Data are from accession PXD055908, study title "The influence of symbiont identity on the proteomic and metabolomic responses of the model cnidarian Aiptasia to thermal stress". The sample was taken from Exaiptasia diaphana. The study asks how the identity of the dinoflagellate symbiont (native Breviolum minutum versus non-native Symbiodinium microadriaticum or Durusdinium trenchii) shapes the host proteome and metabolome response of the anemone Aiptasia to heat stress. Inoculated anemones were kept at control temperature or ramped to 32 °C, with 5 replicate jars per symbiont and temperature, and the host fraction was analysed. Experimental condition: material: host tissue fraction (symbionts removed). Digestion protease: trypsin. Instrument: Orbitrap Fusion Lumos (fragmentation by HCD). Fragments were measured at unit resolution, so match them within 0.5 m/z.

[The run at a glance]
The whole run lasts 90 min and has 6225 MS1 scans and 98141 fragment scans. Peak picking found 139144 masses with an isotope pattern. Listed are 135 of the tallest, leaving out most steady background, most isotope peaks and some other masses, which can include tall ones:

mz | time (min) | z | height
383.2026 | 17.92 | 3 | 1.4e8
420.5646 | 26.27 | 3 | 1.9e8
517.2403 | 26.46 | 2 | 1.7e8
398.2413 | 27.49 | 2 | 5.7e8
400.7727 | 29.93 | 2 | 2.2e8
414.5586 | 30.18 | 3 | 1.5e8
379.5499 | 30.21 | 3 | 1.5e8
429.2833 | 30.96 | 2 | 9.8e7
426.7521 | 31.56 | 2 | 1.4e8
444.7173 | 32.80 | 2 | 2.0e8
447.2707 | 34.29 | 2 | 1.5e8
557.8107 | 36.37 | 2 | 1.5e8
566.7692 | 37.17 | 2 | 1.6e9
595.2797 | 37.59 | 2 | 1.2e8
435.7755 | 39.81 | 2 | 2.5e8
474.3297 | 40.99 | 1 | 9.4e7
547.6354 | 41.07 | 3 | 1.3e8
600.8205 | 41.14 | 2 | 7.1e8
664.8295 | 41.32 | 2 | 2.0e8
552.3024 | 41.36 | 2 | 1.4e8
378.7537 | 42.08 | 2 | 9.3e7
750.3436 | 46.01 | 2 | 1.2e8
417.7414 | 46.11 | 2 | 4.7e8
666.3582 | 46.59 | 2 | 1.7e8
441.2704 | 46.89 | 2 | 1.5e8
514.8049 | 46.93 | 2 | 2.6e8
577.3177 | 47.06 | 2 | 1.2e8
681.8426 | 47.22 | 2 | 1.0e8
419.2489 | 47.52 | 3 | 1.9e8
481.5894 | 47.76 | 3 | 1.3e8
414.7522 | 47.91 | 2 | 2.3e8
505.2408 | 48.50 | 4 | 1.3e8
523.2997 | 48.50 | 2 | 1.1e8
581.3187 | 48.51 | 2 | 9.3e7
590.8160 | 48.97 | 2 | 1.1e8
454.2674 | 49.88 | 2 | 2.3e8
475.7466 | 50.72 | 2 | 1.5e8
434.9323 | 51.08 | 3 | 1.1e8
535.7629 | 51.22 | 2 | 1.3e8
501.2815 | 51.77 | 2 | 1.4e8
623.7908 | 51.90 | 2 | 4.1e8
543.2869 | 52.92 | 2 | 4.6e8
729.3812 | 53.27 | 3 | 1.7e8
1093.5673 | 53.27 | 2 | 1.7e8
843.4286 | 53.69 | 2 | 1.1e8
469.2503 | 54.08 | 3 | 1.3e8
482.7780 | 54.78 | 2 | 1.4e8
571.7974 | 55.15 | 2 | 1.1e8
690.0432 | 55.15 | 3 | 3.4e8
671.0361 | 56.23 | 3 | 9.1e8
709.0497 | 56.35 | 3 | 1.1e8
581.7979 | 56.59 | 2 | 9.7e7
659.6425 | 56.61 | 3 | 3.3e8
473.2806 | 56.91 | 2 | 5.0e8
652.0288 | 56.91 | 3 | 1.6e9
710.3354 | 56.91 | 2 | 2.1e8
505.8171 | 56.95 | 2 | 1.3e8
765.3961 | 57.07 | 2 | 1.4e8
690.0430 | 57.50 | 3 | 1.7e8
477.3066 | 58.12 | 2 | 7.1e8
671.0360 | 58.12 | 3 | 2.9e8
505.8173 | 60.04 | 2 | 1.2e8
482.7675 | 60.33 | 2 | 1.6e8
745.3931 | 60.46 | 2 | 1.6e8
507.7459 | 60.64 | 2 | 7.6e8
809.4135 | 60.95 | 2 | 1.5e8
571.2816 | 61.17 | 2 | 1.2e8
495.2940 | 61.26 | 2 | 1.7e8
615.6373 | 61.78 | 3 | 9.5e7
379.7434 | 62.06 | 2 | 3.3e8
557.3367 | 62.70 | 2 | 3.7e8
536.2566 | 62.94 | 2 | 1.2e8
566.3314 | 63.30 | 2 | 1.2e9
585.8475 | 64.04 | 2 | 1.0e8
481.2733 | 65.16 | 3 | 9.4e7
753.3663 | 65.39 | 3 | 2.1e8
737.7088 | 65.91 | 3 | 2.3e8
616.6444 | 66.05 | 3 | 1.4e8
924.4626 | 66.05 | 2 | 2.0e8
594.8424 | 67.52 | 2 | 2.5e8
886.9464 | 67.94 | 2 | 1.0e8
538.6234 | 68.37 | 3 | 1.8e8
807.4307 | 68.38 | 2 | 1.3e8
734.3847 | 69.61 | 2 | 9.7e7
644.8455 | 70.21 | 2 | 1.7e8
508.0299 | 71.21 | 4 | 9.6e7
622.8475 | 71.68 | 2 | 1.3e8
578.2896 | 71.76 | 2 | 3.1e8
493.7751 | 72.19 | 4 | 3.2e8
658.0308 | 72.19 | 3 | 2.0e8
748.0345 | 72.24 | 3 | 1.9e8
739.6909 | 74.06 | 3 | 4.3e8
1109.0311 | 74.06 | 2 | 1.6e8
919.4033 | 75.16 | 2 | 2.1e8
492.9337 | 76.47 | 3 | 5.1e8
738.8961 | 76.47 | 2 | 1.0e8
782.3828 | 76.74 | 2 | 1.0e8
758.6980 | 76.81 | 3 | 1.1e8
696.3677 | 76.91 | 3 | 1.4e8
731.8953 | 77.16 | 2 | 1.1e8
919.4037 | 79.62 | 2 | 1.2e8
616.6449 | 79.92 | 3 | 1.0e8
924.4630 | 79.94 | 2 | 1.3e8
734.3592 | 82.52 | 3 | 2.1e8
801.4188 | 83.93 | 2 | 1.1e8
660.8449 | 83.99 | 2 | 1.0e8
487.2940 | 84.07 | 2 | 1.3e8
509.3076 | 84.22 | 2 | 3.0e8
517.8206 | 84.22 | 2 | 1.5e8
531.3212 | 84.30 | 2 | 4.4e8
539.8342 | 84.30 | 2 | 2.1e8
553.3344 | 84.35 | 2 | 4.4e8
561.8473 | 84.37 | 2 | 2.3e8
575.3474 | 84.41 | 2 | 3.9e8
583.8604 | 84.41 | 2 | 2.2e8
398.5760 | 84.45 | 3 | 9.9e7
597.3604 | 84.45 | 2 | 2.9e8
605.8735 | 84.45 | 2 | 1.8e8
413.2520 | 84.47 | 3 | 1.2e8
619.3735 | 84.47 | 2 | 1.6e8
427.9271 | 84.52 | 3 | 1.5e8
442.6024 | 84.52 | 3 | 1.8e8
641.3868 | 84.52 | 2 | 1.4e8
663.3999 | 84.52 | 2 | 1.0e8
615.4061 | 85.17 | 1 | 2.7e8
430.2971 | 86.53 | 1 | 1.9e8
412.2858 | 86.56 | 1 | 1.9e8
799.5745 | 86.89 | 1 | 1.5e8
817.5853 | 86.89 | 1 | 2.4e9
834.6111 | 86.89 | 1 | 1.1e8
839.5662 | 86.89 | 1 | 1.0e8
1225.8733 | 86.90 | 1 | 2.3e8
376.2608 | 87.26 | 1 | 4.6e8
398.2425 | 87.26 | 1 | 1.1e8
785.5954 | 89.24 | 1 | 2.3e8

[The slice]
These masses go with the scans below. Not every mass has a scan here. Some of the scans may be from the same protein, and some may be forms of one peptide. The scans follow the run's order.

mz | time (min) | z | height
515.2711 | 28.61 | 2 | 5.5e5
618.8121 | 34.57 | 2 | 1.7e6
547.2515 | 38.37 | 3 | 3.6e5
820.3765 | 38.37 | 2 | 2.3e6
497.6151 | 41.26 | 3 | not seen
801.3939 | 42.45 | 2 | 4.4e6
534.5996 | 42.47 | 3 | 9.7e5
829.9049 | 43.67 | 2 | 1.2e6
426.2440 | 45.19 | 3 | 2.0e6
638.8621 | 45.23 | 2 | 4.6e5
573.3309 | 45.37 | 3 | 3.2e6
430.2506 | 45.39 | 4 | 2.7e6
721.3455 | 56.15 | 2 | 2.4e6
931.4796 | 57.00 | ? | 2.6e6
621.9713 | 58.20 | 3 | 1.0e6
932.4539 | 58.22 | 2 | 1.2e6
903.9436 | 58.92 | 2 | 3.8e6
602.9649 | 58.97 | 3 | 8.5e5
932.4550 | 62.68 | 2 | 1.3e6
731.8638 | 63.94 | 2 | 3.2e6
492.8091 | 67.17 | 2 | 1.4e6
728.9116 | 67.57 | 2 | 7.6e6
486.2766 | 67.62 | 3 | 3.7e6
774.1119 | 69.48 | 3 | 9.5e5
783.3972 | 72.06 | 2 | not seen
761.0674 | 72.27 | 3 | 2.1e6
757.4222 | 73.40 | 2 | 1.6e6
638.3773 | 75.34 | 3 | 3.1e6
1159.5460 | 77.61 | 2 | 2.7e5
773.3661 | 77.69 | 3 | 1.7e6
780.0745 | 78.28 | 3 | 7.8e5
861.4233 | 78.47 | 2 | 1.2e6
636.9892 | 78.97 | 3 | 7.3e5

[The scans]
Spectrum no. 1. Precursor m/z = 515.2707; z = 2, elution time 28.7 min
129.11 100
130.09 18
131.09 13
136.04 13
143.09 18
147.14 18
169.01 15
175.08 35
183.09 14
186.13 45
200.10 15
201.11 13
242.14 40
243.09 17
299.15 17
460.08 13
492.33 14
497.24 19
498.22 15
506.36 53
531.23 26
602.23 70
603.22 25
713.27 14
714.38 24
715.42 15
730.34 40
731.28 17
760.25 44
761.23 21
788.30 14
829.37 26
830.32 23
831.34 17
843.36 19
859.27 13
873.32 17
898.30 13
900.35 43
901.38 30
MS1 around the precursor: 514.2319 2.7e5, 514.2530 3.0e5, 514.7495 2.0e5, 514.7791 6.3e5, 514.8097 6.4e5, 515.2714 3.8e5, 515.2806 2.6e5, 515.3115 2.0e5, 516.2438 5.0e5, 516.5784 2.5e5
Peptide: QADLKDPSR (medium, 80%)
Protein: ILEI/PANDER domain-containing protein (A0A913XWV2), if the peptide is right
Peak identities: 175.08 is y1 | 602.23 is y5 | 200.10 is b2 | 183.09 is b2-NH3 | 506.36 is p-H2O^2+ | 603.22 is y5 13C

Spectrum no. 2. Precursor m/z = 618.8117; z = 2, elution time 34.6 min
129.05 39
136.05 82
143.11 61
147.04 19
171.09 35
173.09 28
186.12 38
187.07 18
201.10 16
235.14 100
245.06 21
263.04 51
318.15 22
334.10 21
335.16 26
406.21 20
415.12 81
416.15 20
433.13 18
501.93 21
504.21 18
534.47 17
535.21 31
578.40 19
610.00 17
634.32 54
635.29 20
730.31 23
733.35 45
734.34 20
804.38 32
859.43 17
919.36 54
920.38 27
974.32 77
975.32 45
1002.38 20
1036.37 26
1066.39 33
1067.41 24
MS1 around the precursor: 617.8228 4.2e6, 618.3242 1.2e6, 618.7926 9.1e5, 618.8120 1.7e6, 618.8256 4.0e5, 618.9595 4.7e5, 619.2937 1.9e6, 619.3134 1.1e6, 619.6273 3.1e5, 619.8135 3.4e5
Peptide: AVM(ox)DAVVEATSK (high, 99%)
Protein: Phosphoglycerate kinase (A0A913XBW2)
Peak identities: 147.04 is y1 | 335.16 is y3 | 406.21 is y4 | 535.21 is y5 | 634.32 is y6 | 733.35 is y7 | 804.38 is y8 | 919.36 is y9 | 1066.39 is y10 | 171.09 is b2 | 433.13 is b4 | 504.21 is b5 | 129.05 is y1-H2O | 415.12 is b4-H2O | 143.11 is a2 | 318.15 is b3 or y3-NH3 | 610.00 is p-H2O^2+ | 416.15 is b4-H2O 13C | 635.29 is y6 13C | 734.34 is y7 13C | 920.38 is y9 13C | 1067.41 is y10 13C

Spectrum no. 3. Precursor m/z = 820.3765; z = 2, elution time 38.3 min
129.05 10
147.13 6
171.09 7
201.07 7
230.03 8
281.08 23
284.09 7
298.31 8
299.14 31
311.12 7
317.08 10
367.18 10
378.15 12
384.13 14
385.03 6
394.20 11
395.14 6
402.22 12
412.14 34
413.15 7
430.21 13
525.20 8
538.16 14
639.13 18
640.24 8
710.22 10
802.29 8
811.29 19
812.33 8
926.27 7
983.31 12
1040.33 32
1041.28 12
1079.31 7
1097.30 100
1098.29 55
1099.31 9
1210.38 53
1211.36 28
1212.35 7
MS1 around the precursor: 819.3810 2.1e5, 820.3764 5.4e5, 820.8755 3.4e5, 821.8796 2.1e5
Peptide: GATSIIGGGDTATC(cam)C(cam)AK (high, 99%)
Protein: Phosphoglycerate kinase (A0A913XBW2)
Peak identities: 147.13 is y1 | 378.15 is y3 | 538.16 is y4 | 639.13 is y5 | 710.22 is y6 | 926.27 is y8 | 983.31 is y9 | 1040.33 is y10 | 1097.30 is y11 | 1210.38 is y12 | 230.03 is b3 | 317.08 is b4 | 430.21 is b5 | 201.07 is y2-NH3 | 1079.31 is y11-H2O | 299.14 is b4-H2O | 412.14 is b5-H2O | 525.20 is b6-H2O | 402.22 is a5 | 129.05 is b2 or y1-H2O | 640.24 is y5 13C | 1041.28 is y10 13C | 1098.29 is y11 13C | 1211.36 is y12 13C

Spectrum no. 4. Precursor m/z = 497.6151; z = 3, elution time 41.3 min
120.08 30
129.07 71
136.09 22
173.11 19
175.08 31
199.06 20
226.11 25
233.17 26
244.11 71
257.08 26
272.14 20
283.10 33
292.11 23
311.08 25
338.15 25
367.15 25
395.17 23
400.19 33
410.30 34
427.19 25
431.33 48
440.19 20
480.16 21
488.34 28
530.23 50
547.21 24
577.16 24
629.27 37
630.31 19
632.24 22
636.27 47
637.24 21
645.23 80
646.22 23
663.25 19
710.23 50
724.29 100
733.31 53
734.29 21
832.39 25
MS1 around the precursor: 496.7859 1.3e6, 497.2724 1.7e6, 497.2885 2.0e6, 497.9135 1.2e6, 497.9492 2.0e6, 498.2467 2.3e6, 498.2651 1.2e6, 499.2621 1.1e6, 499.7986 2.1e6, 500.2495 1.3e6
Peptide: NIHSLAPQVVNAAR via the M+1 peak (high, 99%)
Protein: ILEI/PANDER domain-containing protein (A0A913XWV2)
Peak identities: 175.08 is y1 | 530.23 is y5 | 629.27 is y6 | 632.24 is y12^2+ | 283.10 is b5^2+ | 636.27 is b6 | 733.31 is b7 | 367.15 is b7^2+ | 431.33 is b8^2+ | 547.21 is b5-H2O | 630.31 is y6 13C | 637.24 is b6 13C | 734.29 is b7 13C

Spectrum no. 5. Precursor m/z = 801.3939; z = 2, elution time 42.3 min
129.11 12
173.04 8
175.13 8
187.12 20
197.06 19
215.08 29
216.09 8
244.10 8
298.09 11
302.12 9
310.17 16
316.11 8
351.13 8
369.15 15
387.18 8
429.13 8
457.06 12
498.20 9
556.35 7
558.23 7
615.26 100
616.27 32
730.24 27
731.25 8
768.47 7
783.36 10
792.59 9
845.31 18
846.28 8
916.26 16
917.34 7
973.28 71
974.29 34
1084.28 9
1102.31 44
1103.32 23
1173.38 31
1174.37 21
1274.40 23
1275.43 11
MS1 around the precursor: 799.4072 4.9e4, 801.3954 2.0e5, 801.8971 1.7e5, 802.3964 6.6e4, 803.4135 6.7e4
Peptide: ITITAEGADDPNATGR (high, 99%)
Protein: ILEI/PANDER domain-containing protein (A0A913XWV2)
Peak identities: 175.13 is y1 | 615.26 is y6 | 730.24 is y7 | 845.31 is y8 | 916.26 is y9 | 973.28 is y10 | 1102.31 is y11 | 1173.38 is y12 | 1274.40 is y13 | 215.08 is b2 | 429.13 is b4 | 316.11 is y3-NH3 | 387.18 is y4-NH3 | 197.06 is b2-H2O | 310.17 is b3-H2O | 187.12 is a2 | 1084.28 is b11 or y11-H2O | 792.59 is p-H2O^2+ | 616.27 is y6 13C | 731.25 is y7 13C | 846.28 is y8 13C | 917.34 is y9 13C | 974.29 is y10 13C | 1103.32 is y11 13C | 1174.37 is y12 13C | 1275.43 is y13 13C

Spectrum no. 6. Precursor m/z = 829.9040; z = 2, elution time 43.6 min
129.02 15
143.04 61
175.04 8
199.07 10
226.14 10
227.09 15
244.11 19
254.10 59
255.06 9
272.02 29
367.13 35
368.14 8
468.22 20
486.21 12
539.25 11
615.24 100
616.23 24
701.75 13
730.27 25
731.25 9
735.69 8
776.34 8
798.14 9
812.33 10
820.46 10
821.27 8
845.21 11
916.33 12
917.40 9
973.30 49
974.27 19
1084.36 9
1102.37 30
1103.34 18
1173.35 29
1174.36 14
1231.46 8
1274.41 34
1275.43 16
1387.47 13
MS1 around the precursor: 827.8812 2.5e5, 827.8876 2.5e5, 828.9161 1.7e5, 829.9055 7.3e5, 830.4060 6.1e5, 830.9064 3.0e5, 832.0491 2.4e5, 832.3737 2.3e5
Relative to scan 5, this peptide measures about 57.02 Da heavier. The peaks in common include scan 5's y6, y7, y8, y9, y10, y11, y12 and y13. Moved by the same mass: scan 5's b2 to 272.02, b4 to 486.21.
Peptide: (cam)-ITITAEGADDPNATGR (medium, 70%)
Protein: ILEI/PANDER domain-containing protein (A0A913XWV2), if the peptide is right
Peak identities: 175.04 is y1 | 615.24 is y6 | 730.27 is y7 | 845.21 is y8 | 916.33 is y9 | 973.30 is y10 | 1102.37 is y11 | 1173.35 is y12 | 1274.41 is y13 | 1387.47 is y14 | 272.02 is b2 | 486.21 is b4 | 1084.36 is y11-H2O | 735.69 is y15-H2O^2+ | 254.10 is b2-H2O | 367.13 is b3-H2O | 468.22 is b4-H2O | 539.25 is b5-H2O | 143.04 is a1 | 244.11 is a2 | 368.14 is b3-H2O 13C | 616.23 is y6 13C | 731.25 is y7 13C | 917.40 is y9 13C | 974.27 is y10 13C | 1103.34 is y11 13C | 1174.36 is y12 13C | 1275.43 is y13 13C

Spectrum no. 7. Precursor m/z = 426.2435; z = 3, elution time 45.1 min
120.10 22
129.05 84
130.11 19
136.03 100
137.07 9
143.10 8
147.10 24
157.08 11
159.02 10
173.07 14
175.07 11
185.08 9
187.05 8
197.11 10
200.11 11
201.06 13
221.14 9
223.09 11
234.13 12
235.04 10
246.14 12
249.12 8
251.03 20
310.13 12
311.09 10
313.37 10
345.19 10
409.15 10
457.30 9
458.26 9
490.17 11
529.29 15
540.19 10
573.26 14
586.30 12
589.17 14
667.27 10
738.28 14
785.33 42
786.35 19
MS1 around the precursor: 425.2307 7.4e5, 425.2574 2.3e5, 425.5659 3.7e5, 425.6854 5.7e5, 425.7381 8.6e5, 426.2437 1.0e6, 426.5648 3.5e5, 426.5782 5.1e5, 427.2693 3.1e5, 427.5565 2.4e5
Peptide: YSLKPVVDEVK (high, 99%)
Protein: Phosphoglycerate kinase (A0A913XBW2)
Peak identities: 147.10 is y1 | 246.14 is y2 | 490.17 is y4 | 785.33 is y7 | 457.30 is y8^2+ | 251.03 is b2 | 129.05 is y1-H2O | 223.09 is a2 | 345.19 is y6^2+ or b6^2+ | 589.17 is y5 or b5 | 136.03 is immonium Y | 786.35 is y7 13C

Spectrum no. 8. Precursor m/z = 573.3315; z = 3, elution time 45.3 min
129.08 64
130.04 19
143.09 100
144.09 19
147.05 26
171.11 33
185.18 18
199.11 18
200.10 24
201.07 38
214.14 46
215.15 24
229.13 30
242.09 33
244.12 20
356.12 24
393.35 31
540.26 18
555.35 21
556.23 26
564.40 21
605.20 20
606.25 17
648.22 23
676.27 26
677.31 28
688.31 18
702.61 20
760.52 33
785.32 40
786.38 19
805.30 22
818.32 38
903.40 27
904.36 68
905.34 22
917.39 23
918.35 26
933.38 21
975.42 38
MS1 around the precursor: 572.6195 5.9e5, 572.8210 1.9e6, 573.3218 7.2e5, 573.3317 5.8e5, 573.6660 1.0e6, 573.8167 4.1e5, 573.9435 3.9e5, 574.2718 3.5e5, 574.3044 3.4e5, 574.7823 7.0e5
Peptide: VVDKYSLKPVVDEVK (high, 99%)
Protein: Phosphoglycerate kinase (A0A913XBW2)
Peak identities: 147.05 is y1 | 688.31 is y6 | 785.32 is y7 | 393.35 is y7^2+ | 760.52 is y13^2+ | 199.11 is b2 | 605.20 is b5 | 805.30 is b7 | 933.38 is b8 | 129.08 is y1-H2O | 171.11 is a2

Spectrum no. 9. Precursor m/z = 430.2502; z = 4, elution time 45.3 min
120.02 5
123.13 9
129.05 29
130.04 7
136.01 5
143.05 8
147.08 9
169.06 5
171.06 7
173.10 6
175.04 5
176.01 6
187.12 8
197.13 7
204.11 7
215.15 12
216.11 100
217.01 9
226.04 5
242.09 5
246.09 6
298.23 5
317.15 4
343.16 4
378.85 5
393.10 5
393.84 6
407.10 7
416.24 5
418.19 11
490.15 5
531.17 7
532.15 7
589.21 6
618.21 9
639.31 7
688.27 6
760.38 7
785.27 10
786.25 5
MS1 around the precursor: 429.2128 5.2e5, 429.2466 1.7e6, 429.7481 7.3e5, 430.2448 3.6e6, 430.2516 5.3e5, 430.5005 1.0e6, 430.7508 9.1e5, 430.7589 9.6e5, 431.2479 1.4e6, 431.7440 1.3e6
Same neutral mass as scan 8, in a different charge state and at about the same time. The peaks in common include that scan's y1, y6, y7, y7^2+ and y13^2+.
Peptide: VVDKYSLKPVVDEVK (high, 99%)
Protein: Phosphoglycerate kinase (A0A913XBW2)
Peak identities: 147.08 is y1 | 246.09 is y2 | 490.15 is y4 | 589.21 is y5 | 688.27 is y6 | 785.27 is y7 | 393.10 is y7^2+ | 760.38 is y13^2+ | 129.05 is y1-H2O | 171.06 is a2 | 136.01 is immonium Y | 786.25 is y7 13C

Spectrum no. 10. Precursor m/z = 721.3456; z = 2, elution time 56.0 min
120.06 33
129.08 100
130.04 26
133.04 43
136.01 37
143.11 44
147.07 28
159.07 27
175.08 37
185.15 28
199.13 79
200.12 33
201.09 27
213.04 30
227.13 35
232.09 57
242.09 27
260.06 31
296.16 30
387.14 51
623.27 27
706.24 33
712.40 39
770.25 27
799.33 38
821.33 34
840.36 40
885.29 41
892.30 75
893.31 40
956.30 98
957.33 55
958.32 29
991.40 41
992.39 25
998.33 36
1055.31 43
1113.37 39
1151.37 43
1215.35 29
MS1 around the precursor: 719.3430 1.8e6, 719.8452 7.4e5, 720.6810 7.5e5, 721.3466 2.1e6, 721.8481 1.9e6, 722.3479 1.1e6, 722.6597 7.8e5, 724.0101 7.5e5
Peptide: LLC(cam)VADM(ox)ADVYR (high, 99%)
Protein: ILEI/PANDER domain-containing protein (A0A913XWV2)
Peak identities: 175.08 is y1 | 623.27 is y5 | 770.25 is y6 | 885.29 is y7 | 956.30 is y8 | 1055.31 is y9 | 1215.35 is y10 | 227.13 is b2 | 387.14 is b3 | 199.13 is a2 | 712.40 is p-H2O^2+ | 136.01 is immonium Y | 957.33 is y8 13C

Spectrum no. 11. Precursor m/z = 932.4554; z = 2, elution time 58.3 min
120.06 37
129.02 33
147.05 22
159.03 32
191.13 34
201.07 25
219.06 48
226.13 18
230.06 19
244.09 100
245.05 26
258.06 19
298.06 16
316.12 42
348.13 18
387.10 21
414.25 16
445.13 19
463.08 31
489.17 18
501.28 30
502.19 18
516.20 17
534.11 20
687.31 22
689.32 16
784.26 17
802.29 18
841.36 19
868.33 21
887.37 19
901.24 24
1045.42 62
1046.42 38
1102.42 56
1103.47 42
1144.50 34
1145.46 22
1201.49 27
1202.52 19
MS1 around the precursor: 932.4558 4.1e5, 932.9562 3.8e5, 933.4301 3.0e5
Peptide: FAEDAEVGSATVE(cam)SGIPK (fairly high, 90%)
Protein: Phosphoglycerate kinase (A0A913XBW2)
Peak identities: 147.05 is y1 | 244.09 is y2 | 414.25 is y4 | 501.28 is y5 | 687.31 is y6 | 887.37 is y8 | 1045.42 is y10 | 1102.42 is y11 | 1201.49 is y12 | 219.06 is b2 | 348.13 is b3 | 463.08 is b4 | 534.11 is b5 | 129.02 is y1-H2O | 226.13 is y2-H2O | 201.07 is b2-H2O | 445.13 is b4-H2O | 516.20 is b5-H2O | 802.29 is b8-NH3 | 191.13 is a2 | 1046.42 is y10 13C | 1103.47 is y11 13C | 1202.52 is y12 13C

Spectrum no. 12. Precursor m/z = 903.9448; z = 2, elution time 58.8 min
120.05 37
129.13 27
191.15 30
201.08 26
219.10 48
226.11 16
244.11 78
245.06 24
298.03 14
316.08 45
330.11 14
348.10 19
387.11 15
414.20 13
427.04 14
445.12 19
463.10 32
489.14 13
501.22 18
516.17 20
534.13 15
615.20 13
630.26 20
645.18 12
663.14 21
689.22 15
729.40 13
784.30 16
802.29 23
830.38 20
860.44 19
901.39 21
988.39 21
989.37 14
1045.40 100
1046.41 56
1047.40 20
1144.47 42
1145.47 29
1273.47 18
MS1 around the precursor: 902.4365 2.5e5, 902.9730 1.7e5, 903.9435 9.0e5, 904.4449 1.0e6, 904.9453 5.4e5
Compared with scan 11, this peptide measures about 57.02 Da lighter. Shared peaks include that scan's b2, b3, b4, b5, y2, y4 and y5. Moved by the same mass: scan 11's y6 to 630.26, y8 to 830.38, y10 to 988.39, y11 to 1045.40, y12 to 1144.47.
Peptide: FAEDAEVGSATVESGIPK (high, 99%)
Protein: Phosphoglycerate kinase (A0A913XBW2)
Peak identities: 244.11 is y2 | 414.20 is y4 | 501.22 is y5 | 630.26 is y6 | 729.40 is y7 | 830.38 is y8 | 901.39 is y9 | 988.39 is y10 | 1045.40 is y11 | 1144.47 is y12 | 1273.47 is y13 | 219.10 is b2 | 348.10 is b3 | 463.10 is b4 | 534.13 is b5 | 663.14 is b6 | 226.11 is y2-H2O | 201.08 is b2-H2O | 330.11 is b3-H2O | 445.12 is b4-H2O | 516.17 is b5-H2O | 645.18 is b6-H2O | 802.29 is b8-NH3 | 191.15 is a2 | 989.37 is y10 13C | 1046.41 is y11 13C | 1145.47 is y12 13C

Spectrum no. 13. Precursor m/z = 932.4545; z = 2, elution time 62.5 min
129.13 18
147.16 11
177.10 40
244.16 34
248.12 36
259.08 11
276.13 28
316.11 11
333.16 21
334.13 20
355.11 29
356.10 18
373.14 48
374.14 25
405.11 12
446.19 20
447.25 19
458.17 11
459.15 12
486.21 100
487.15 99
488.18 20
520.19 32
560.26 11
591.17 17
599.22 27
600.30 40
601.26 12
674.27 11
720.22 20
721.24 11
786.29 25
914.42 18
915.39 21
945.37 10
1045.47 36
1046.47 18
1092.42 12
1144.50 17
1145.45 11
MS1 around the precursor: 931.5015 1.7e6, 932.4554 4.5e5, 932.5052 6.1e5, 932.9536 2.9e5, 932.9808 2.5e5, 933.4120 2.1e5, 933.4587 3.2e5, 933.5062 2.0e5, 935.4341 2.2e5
Peptide: (cam)-FAEDAEVGSATVESGIPK (very low, 35%)
Protein: Phosphoglycerate kinase (A0A913XBW2), if the peptide is right
Peak identities: 147.16 is y1 | 244.16 is y2 | 1045.47 is y11 | 1144.50 is y12 | 276.13 is b2 | 405.11 is b3 | 520.19 is b4 | 591.17 is b5 | 720.22 is b6 | 129.13 is y1-H2O | 259.08 is b2-NH3 | 945.37 is b9-H2O | 177.10 is a1 | 248.12 is a2 | 721.24 is b6 13C | 1046.47 is y11 13C | 1145.45 is y12 13C

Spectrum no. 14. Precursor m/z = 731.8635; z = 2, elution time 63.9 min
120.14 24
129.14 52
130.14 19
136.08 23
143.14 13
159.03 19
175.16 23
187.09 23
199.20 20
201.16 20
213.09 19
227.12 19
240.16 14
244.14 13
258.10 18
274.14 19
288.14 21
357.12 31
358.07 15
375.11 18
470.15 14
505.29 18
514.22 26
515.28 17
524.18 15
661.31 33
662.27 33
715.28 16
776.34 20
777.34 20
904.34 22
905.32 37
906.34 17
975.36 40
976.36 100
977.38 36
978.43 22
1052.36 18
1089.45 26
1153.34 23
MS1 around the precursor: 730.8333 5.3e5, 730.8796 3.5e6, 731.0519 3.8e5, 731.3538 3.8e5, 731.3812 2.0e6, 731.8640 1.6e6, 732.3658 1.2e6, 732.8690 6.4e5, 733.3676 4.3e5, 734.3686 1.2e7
Peptide: SGETIAQDFPEIR (high, 99%)
Protein: ILEI/PANDER domain-containing protein (A0A913XWV2)
Peak identities: 175.16 is y1 | 288.14 is y2 | 514.22 is y4 | 661.31 is y5 | 776.34 is y6 | 904.34 is y7 | 975.36 is y8 | 274.14 is b3 | 375.11 is b4 | 357.12 is b4-H2O | 470.15 is b5-H2O | 120.14 is immonium F

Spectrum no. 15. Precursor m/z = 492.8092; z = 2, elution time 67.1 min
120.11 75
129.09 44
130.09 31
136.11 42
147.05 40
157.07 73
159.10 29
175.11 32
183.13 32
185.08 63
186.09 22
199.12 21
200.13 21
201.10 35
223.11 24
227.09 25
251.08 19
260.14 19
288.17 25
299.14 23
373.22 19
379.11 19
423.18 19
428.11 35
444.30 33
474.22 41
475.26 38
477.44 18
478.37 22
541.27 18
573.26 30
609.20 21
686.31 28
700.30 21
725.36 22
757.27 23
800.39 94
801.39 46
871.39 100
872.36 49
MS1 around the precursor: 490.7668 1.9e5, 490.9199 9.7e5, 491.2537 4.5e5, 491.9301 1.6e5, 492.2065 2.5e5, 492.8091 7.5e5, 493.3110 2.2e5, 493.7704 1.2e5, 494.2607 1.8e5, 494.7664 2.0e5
Peptide: IANLEALLK (high, 99%)
Protein: Uncharacterized protein (A0A913Y7F2)
Peak identities: 147.05 is y1 | 260.14 is y2 | 373.22 is y3 | 444.30 is y4 | 223.11 is y4^2+ | 573.26 is y5 | 686.31 is y6 | 800.39 is y7 | 871.39 is y8 | 185.08 is b2 | 299.14 is b3 | 541.27 is b5 | 725.36 is b7 | 129.09 is y1-H2O | 157.07 is a2 | 801.39 is y7 13C | 872.36 is y8 13C

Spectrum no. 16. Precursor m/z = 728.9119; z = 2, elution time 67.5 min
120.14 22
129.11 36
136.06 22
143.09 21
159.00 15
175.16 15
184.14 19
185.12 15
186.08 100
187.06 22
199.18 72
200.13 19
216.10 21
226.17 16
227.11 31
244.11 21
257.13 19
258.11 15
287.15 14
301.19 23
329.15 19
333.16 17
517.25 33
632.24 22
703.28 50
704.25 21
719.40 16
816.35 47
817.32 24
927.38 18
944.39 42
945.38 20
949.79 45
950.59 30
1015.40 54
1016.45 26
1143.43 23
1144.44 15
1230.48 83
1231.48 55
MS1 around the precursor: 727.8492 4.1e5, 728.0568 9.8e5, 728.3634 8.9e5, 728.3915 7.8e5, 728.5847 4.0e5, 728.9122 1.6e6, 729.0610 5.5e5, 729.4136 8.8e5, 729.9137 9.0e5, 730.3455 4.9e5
Peptide: IISGAAQLADALGTR (high, 99%)
Protein: ILEI/PANDER domain-containing protein (A0A913XWV2)
Peak identities: 175.16 is y1 | 333.16 is y3 | 517.25 is y5 | 632.24 is y6 | 703.28 is y7 | 816.35 is y8 | 944.39 is y9 | 1015.40 is y10 | 1143.43 is y12 | 1230.48 is y13 | 227.11 is b2 | 927.38 is y9-NH3 | 199.18 is a2 | 704.25 is y7 13C | 817.32 is y8 13C | 945.38 is y9 13C | 1016.45 is y10 13C | 1144.44 is y12 13C | 1231.48 is y13 13C

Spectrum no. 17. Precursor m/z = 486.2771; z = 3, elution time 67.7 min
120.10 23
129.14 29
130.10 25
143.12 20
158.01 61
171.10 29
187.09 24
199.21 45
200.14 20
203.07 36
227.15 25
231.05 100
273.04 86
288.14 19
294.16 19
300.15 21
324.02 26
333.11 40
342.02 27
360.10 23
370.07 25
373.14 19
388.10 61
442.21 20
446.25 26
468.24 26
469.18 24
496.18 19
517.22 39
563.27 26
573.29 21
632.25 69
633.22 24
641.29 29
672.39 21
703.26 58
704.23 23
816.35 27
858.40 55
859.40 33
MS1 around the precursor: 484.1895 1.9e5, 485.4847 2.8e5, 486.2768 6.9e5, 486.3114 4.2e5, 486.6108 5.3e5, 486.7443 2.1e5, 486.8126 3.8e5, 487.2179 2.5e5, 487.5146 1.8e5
The same neutral mass as scan 16, at another charge and at about the same time. Recurring here: scan 16's b2, y3, y5, y6, y7 and y8.
Peptide: IISGAAQLADALGTR (high, 99%)
Protein: ILEI/PANDER domain-containing protein (A0A913XWV2)
Peak identities: 333.11 is y3 | 446.25 is y4 | 517.22 is y5 | 632.25 is y6 | 703.26 is y7 | 816.35 is y8 | 672.39 is y14^2+ | 227.15 is b2 | 442.21 is b5 | 641.29 is b7 | 199.21 is a2 | 158.01 is y1-NH3 or b3^2+ | 563.27 is b12^2+ or y12-H2O^2+ | 633.22 is y6 13C | 704.23 is y7 13C

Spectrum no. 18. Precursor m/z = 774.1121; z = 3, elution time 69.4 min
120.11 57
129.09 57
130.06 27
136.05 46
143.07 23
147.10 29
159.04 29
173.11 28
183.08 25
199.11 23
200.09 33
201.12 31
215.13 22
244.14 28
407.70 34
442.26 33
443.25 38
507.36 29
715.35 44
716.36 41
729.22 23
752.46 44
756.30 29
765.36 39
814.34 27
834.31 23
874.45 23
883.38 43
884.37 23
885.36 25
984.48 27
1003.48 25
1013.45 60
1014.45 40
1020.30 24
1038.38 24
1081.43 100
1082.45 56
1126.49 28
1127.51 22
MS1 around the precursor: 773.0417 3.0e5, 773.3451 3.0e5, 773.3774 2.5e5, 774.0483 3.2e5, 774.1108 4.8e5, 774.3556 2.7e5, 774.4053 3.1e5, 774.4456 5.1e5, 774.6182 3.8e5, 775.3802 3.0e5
Peptide: (cam)-YRGPAIVAQIIPTPAAQAGQIK (very low, 30%)
Protein: ILEI/PANDER domain-containing protein (A0A913XWV2), if the peptide is right
Peak identities: 147.10 is y1 | 715.35 is y7 | 883.38 is y9 | 442.26 is y9^2+ | 984.48 is y10 | 1081.43 is y11 | 814.34 is b7 | 407.70 is b7^2+ | 885.36 is b8 | 443.25 is b8^2+ | 1013.45 is b9 | 507.36 is b9^2+ | 1126.49 is b10 | 129.09 is y1-H2O | 136.05 is immonium Y | 884.37 is y9 13C | 1014.45 is b9 13C | 1082.45 is y11 13C | 1127.51 is b10 13C

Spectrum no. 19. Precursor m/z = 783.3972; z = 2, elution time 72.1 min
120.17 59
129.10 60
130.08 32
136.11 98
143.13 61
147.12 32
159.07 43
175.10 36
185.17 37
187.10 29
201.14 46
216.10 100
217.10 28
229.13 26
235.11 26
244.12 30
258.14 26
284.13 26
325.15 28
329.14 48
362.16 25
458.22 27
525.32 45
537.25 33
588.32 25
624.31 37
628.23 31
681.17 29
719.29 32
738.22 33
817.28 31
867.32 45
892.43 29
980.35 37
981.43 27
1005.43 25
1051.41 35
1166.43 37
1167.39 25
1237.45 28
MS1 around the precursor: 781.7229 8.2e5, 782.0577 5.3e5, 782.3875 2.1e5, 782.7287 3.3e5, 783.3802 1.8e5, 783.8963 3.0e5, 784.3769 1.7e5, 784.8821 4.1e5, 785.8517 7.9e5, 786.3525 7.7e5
Peptide: TNLADALENVYQSK (high, 99%)
Protein: Uncharacterized protein (A0A913Y7F2)
Peak identities: 147.12 is y1 | 362.16 is y3 | 525.32 is y4 | 624.31 is y5 | 738.22 is y6 | 867.32 is y7 | 980.35 is y8 | 1051.41 is y9 | 1166.43 is y10 | 1237.45 is y11 | 216.10 is b2 | 329.14 is b3 | 129.10 is y1-H2O | 681.17 is b7-H2O | 136.11 is immonium Y | 981.43 is y8 13C | 1167.39 is y10 13C

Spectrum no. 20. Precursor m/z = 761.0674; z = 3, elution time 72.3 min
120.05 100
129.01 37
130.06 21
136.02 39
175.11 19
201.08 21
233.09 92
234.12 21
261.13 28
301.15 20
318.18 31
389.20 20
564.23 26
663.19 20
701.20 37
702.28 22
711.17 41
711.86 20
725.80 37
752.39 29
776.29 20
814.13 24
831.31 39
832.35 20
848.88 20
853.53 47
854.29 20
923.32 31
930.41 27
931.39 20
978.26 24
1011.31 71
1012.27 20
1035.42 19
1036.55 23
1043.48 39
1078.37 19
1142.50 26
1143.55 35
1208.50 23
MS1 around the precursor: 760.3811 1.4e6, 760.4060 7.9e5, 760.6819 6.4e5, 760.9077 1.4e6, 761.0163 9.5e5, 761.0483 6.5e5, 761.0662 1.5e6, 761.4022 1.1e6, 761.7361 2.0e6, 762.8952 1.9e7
Peptide: FLDSLPDDHVVLVATQNVNGK (fairly high, 90%)
Protein: ILEI/PANDER domain-containing protein (A0A913XWV2)
Peak identities: 318.18 is y3 | 831.31 is y8 | 930.41 is y9 | 1043.48 is y10 | 1142.50 is y11 | 853.53 is y16^2+ | 1011.31 is y19^2+ | 261.13 is b2 | 725.80 is b13^2+ | 129.01 is y1-H2O | 301.15 is y3-NH3 | 752.39 is b14-H2O^2+ | 233.09 is a2 | 120.05 is immonium F | 832.35 is y8 13C | 931.39 is y9 13C

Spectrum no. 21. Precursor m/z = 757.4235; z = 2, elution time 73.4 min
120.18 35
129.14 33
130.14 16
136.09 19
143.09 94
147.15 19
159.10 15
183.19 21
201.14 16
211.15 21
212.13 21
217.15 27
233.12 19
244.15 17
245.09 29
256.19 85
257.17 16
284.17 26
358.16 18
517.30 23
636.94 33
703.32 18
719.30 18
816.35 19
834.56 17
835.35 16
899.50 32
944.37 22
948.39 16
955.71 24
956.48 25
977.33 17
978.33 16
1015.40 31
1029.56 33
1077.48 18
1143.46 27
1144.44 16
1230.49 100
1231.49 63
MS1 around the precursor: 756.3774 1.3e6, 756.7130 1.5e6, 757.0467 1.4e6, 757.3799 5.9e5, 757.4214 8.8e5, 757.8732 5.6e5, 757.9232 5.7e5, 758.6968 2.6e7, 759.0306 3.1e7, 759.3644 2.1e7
Compared with scan 17, this peptide measures about 57.02 Da heavier. Recurring here: that scan's y5, y7 and y8. Shifted by that mass: scan 17's b2 to 284.17.
Peptide: (cam)-IISGAAQLADALGTR (low, 60%)
Protein: ILEI/PANDER domain-containing protein (A0A913XWV2), if the peptide is right
Peak identities: 517.30 is y5 | 703.32 is y7 | 816.35 is y8 | 944.37 is y9 | 1015.40 is y10 | 1143.46 is y12 | 1230.49 is y13 | 284.17 is b2 | 143.09 is a1 | 256.19 is a2 | 1144.44 is y12 13C | 1231.49 is y13 13C

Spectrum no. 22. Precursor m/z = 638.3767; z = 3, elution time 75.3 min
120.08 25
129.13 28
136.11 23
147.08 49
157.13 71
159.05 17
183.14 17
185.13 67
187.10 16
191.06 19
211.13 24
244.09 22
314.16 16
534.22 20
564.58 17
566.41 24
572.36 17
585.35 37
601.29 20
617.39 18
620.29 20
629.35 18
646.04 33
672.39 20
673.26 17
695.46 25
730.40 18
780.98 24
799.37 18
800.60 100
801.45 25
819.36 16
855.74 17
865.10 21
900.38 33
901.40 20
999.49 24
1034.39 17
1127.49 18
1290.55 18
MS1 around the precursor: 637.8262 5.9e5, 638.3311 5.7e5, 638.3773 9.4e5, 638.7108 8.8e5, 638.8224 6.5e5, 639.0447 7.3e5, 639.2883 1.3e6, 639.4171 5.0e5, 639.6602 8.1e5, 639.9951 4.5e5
Peptide: ALEPLVYQVTTLVNKPK (high, 99%)
Protein: ILEI/PANDER domain-containing protein (A0A913XWV2)
Peak identities: 147.08 is y1 | 244.09 is y2 | 585.35 is y5 | 799.37 is y7 | 900.38 is y8 | 999.49 is y9 | 1127.49 is y10 | 564.58 is y10^2+ | 1290.55 is y11 | 646.04 is y11^2+ | 695.46 is y12^2+ | 800.60 is y14^2+ | 534.22 is y14^3+ | 865.10 is y15^2+ | 185.13 is b2 | 314.16 is b3 | 129.13 is y1-H2O | 157.13 is a2 | 136.11 is immonium Y | 901.40 is y8 13C

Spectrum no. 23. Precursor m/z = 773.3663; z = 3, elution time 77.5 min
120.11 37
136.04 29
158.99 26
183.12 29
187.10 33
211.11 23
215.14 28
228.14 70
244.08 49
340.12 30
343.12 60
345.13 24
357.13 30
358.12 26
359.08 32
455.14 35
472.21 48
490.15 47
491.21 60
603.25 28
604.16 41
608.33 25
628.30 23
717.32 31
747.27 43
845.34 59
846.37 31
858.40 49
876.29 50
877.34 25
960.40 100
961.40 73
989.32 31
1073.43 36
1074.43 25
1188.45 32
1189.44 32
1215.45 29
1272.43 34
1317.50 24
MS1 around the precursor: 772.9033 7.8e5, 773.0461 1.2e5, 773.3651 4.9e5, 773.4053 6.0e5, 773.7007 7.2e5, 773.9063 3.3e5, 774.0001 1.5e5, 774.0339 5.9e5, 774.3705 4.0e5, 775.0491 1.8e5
Peptide: DVQFLPSC(cam)VGPEIESAC(cam)ANPK (high, 99%)
Protein: Phosphoglycerate kinase (A0A913XBW2)
Peak identities: 244.08 is y2 | 358.12 is y3 | 747.27 is y7 | 876.29 is y8 | 989.32 is y9 | 1215.45 is y11 | 608.33 is y11^2+ | 1272.43 is y12 | 858.40 is y16^2+ | 343.12 is b3 | 490.15 is b4 | 603.25 is b5 | 340.12 is y3-H2O | 187.10 is a2 | 215.14 is y4^2+ or b2 | 120.11 is immonium F | 877.34 is y8 13C

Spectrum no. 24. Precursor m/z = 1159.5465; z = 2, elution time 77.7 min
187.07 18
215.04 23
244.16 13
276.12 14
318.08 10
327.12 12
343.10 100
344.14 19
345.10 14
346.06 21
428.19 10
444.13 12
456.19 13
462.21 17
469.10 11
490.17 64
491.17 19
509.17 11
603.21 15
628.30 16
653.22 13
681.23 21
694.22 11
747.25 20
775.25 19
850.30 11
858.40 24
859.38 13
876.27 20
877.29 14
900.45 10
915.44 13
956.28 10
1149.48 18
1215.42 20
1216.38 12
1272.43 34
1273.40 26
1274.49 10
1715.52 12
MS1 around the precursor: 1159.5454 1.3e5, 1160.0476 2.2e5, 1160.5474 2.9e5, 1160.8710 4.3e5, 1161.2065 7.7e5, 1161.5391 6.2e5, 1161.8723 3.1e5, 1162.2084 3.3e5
The same neutral mass as scan 23, in a different charge state and at about the same time. The peaks in common include scan 23's b4, b5, y2, y7, y8, y11, y12 and y16^2+.
Peptide: DVQFLPSC(cam)VGPEIESAC(cam)ANPK (fairly high, 90%)
Protein: Phosphoglycerate kinase (A0A913XBW2)
Peak identities: 244.16 is y2 | 747.25 is y7 | 876.27 is y8 | 1215.42 is y11 | 1272.43 is y12 | 858.40 is y16^2+ | 215.04 is b2 | 343.10 is b3 | 490.17 is b4 | 603.21 is b5 | 187.07 is a2 | 462.21 is a4 | 491.17 is b4 13C | 877.29 is y8 13C | 1216.38 is y11 13C | 1273.40 is y12 13C

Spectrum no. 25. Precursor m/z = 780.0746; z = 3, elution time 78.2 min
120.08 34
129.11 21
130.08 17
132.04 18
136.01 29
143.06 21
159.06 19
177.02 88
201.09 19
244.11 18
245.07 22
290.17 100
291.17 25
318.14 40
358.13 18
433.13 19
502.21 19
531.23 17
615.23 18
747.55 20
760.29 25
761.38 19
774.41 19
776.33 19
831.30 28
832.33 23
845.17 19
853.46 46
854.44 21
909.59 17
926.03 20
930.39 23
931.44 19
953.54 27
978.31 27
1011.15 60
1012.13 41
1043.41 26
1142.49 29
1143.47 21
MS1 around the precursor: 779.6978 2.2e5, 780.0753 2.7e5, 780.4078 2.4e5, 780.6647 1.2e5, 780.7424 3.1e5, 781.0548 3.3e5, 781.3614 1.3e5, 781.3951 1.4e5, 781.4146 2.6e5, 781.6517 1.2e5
Relative to scan 20, the neutral mass is about 57.02 Da heavier. Recurring here: that scan's y8, y9, y10, y11 and y16^2+.
Peptide: (cam)-FLDSLPDDHVVLVATQNVNGK (low, 60%); FLD(cam)SLPDDHVVLVATQNVNGK (very low, 10%)
Protein: ILEI/PANDER domain-containing protein (A0A913XWV2), if the peptide is right
Peak identities (best match): 531.23 is y5 | 760.29 is y7 | 831.30 is y8 | 930.39 is y9 | 1043.41 is y10 | 1142.49 is y11 | 747.55 is y14^2+ | 853.46 is y16^2+ | 953.54 is y18^2+ | 433.13 is b3 | 845.17 is b7 | 129.11 is y1-H2O | 502.21 is b4-H2O | 615.23 is b5-H2O | 177.02 is a1 | 290.17 is a2 | 318.14 is y3 or b2 | 1011.15 is y19^2+ or b18^2+ | 120.08 is immonium F | 1143.47 is y11 13C

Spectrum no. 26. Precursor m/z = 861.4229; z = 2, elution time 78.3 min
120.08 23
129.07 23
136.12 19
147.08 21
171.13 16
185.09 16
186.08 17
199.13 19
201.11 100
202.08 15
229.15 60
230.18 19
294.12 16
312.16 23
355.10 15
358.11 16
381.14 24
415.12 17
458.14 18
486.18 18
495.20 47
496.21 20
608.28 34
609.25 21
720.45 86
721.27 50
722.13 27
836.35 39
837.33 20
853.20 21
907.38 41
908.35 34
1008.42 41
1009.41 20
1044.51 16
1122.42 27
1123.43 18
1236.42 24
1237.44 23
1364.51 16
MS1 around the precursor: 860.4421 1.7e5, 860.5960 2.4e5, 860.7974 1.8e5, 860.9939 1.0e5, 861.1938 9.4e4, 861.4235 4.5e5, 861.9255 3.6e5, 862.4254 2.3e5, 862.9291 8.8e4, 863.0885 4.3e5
Peptide: DLEGANNTADLLNSFK (high, 99%)
Protein: ILEI/PANDER domain-containing protein (A0A913XWV2)
Peak identities: 147.08 is y1 | 294.12 is y2 | 381.14 is y3 | 495.20 is y4 | 608.28 is y5 | 836.35 is y7 | 907.38 is y8 | 1008.42 is y9 | 1122.42 is y10 | 1236.42 is y11 | 1364.51 is y13 | 229.15 is b2 | 358.11 is b3 | 415.12 is b4 | 486.18 is b5 | 129.07 is y1-H2O | 201.11 is a2 | 458.14 is a5 | 120.08 is immonium F | 496.21 is y4 13C | 837.33 is y7 13C | 1009.41 is y9 13C | 1123.43 is y10 13C | 1237.44 is y11 13C

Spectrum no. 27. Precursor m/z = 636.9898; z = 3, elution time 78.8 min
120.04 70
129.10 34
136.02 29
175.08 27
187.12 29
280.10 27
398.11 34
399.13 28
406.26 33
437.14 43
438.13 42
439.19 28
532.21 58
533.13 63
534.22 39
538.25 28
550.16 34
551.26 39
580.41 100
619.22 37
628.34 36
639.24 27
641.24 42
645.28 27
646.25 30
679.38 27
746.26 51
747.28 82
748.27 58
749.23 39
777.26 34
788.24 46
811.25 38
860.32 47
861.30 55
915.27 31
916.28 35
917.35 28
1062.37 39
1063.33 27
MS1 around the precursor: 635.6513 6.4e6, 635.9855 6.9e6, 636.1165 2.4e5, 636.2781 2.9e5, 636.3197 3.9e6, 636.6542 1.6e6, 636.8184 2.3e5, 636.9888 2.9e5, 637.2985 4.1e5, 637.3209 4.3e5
Peptide: IQTFEENNALKDDLEK via the M+2 peak (very low, 35%)
Protein: Uncharacterized protein (A0A913Y7F2), if the peptide is right
Peak identities: 747.28 is y6 | 860.32 is y7 | 580.41 is y10^2+ | 129.10 is y1-H2O | 619.22 is y5 or b5 | 645.28 is y11^2+ or b11^2+ | 120.04 is immonium F

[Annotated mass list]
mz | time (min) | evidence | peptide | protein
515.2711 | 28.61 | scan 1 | QADLKDPSR (uncertain) | ILEI/PANDER domain-containing protein (A0A913XWV2), if the peptide is right
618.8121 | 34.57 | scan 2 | AVM(ox)DAVVEATSK | Phosphoglycerate kinase (A0A913XBW2)
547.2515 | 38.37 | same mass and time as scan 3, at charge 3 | GATSIIGGGDTATC(cam)C(cam)AK | Phosphoglycerate kinase (A0A913XBW2)
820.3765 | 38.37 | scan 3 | GATSIIGGGDTATC(cam)C(cam)AK | Phosphoglycerate kinase (A0A913XBW2)
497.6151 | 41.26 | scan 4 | NIHSLAPQVVNAAR via the M+1 peak | ILEI/PANDER domain-containing protein (A0A913XWV2)
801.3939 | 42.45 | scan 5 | ITITAEGADDPNATGR | ILEI/PANDER domain-containing protein (A0A913XWV2)
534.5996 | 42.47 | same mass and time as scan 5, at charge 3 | ITITAEGADDPNATGR | ILEI/PANDER domain-containing protein (A0A913XWV2)
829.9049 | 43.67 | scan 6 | (cam)-ITITAEGADDPNATGR (uncertain) | ILEI/PANDER domain-containing protein (A0A913XWV2), if the peptide is right
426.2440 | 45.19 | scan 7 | YSLKPVVDEVK | Phosphoglycerate kinase (A0A913XBW2)
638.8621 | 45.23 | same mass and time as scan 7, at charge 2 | YSLKPVVDEVK | Phosphoglycerate kinase (A0A913XBW2)
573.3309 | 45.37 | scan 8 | VVDKYSLKPVVDEVK | Phosphoglycerate kinase (A0A913XBW2)
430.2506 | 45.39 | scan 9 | VVDKYSLKPVVDEVK | Phosphoglycerate kinase (A0A913XBW2)
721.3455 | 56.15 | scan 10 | LLC(cam)VADM(ox)ADVYR | ILEI/PANDER domain-containing protein (A0A913XWV2)
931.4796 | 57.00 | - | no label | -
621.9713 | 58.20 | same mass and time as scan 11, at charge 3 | FAEDAEVGSATVE(cam)SGIPK | Phosphoglycerate kinase (A0A913XBW2)
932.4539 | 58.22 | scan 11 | FAEDAEVGSATVE(cam)SGIPK | Phosphoglycerate kinase (A0A913XBW2)
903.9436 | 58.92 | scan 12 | FAEDAEVGSATVESGIPK | Phosphoglycerate kinase (A0A913XBW2)
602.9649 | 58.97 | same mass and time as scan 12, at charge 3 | FAEDAEVGSATVESGIPK | Phosphoglycerate kinase (A0A913XBW2)
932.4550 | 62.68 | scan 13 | (cam)-FAEDAEVGSATVESGIPK (only a guess) | Phosphoglycerate kinase (A0A913XBW2), if the peptide is right
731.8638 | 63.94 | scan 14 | SGETIAQDFPEIR | ILEI/PANDER domain-containing protein (A0A913XWV2)
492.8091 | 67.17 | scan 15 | IANLEALLK | Uncharacterized protein (A0A913Y7F2)
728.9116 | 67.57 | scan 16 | IISGAAQLADALGTR | ILEI/PANDER domain-containing protein (A0A913XWV2)
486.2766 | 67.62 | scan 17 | IISGAAQLADALGTR | ILEI/PANDER domain-containing protein (A0A913XWV2)
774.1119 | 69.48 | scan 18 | (cam)-YRGPAIVAQIIPTPAAQAGQIK (only a guess) | ILEI/PANDER domain-containing protein (A0A913XWV2), if the peptide is right
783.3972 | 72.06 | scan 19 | TNLADALENVYQSK | Uncharacterized protein (A0A913Y7F2)
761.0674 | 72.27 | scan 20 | FLDSLPDDHVVLVATQNVNGK | ILEI/PANDER domain-containing protein (A0A913XWV2)
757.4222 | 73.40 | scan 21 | (cam)-IISGAAQLADALGTR (uncertain) | ILEI/PANDER domain-containing protein (A0A913XWV2), if the peptide is right
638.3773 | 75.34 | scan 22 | ALEPLVYQVTTLVNKPK | ILEI/PANDER domain-containing protein (A0A913XWV2)
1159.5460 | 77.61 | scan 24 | DVQFLPSC(cam)VGPEIESAC(cam)ANPK | Phosphoglycerate kinase (A0A913XBW2)
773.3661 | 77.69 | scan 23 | DVQFLPSC(cam)VGPEIESAC(cam)ANPK | Phosphoglycerate kinase (A0A913XBW2)
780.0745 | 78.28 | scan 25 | (cam)-FLDSLPDDHVVLVATQNVNGK (uncertain) | ILEI/PANDER domain-containing protein (A0A913XWV2), if the peptide is right
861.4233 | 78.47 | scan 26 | DLEGANNTADLLNSFK | ILEI/PANDER domain-containing protein (A0A913XWV2)
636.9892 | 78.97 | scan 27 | IQTFEENNALKDDLEK via the M+2 peak (only a guess) | Uncharacterized protein (A0A913Y7F2), if the peptide is right

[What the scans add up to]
- Scans 2, 3, 7, 8, 9, 11, 12, 23 and 24: 6 peptides of Phosphoglycerate kinase (A0A913XBW2). These scans cover residues 70-84, 90-110, 292-309 and 354-382 of its 420 residues. Scan 13 may belong here too.
- Scans 4, 5, 10, 14, 16, 17, 20, 22 and 26: 8 peptides of ILEI/PANDER domain-containing protein (A0A913XWV2). These scans cover residues 36-52, 81-93, 144-155, 169-184, 316-330, 482-495, 763-783 and 858-873 of its 1292 residues. Scans 1, 6, 18, 21 and 25 may belong here too.
- Scans 15 and 19: 2 peptides of Uncharacterized protein (A0A913Y7F2). These scans cover residues 1010-1023 and 2583-2591 of its 3647 residues. Scan 27 may belong here too.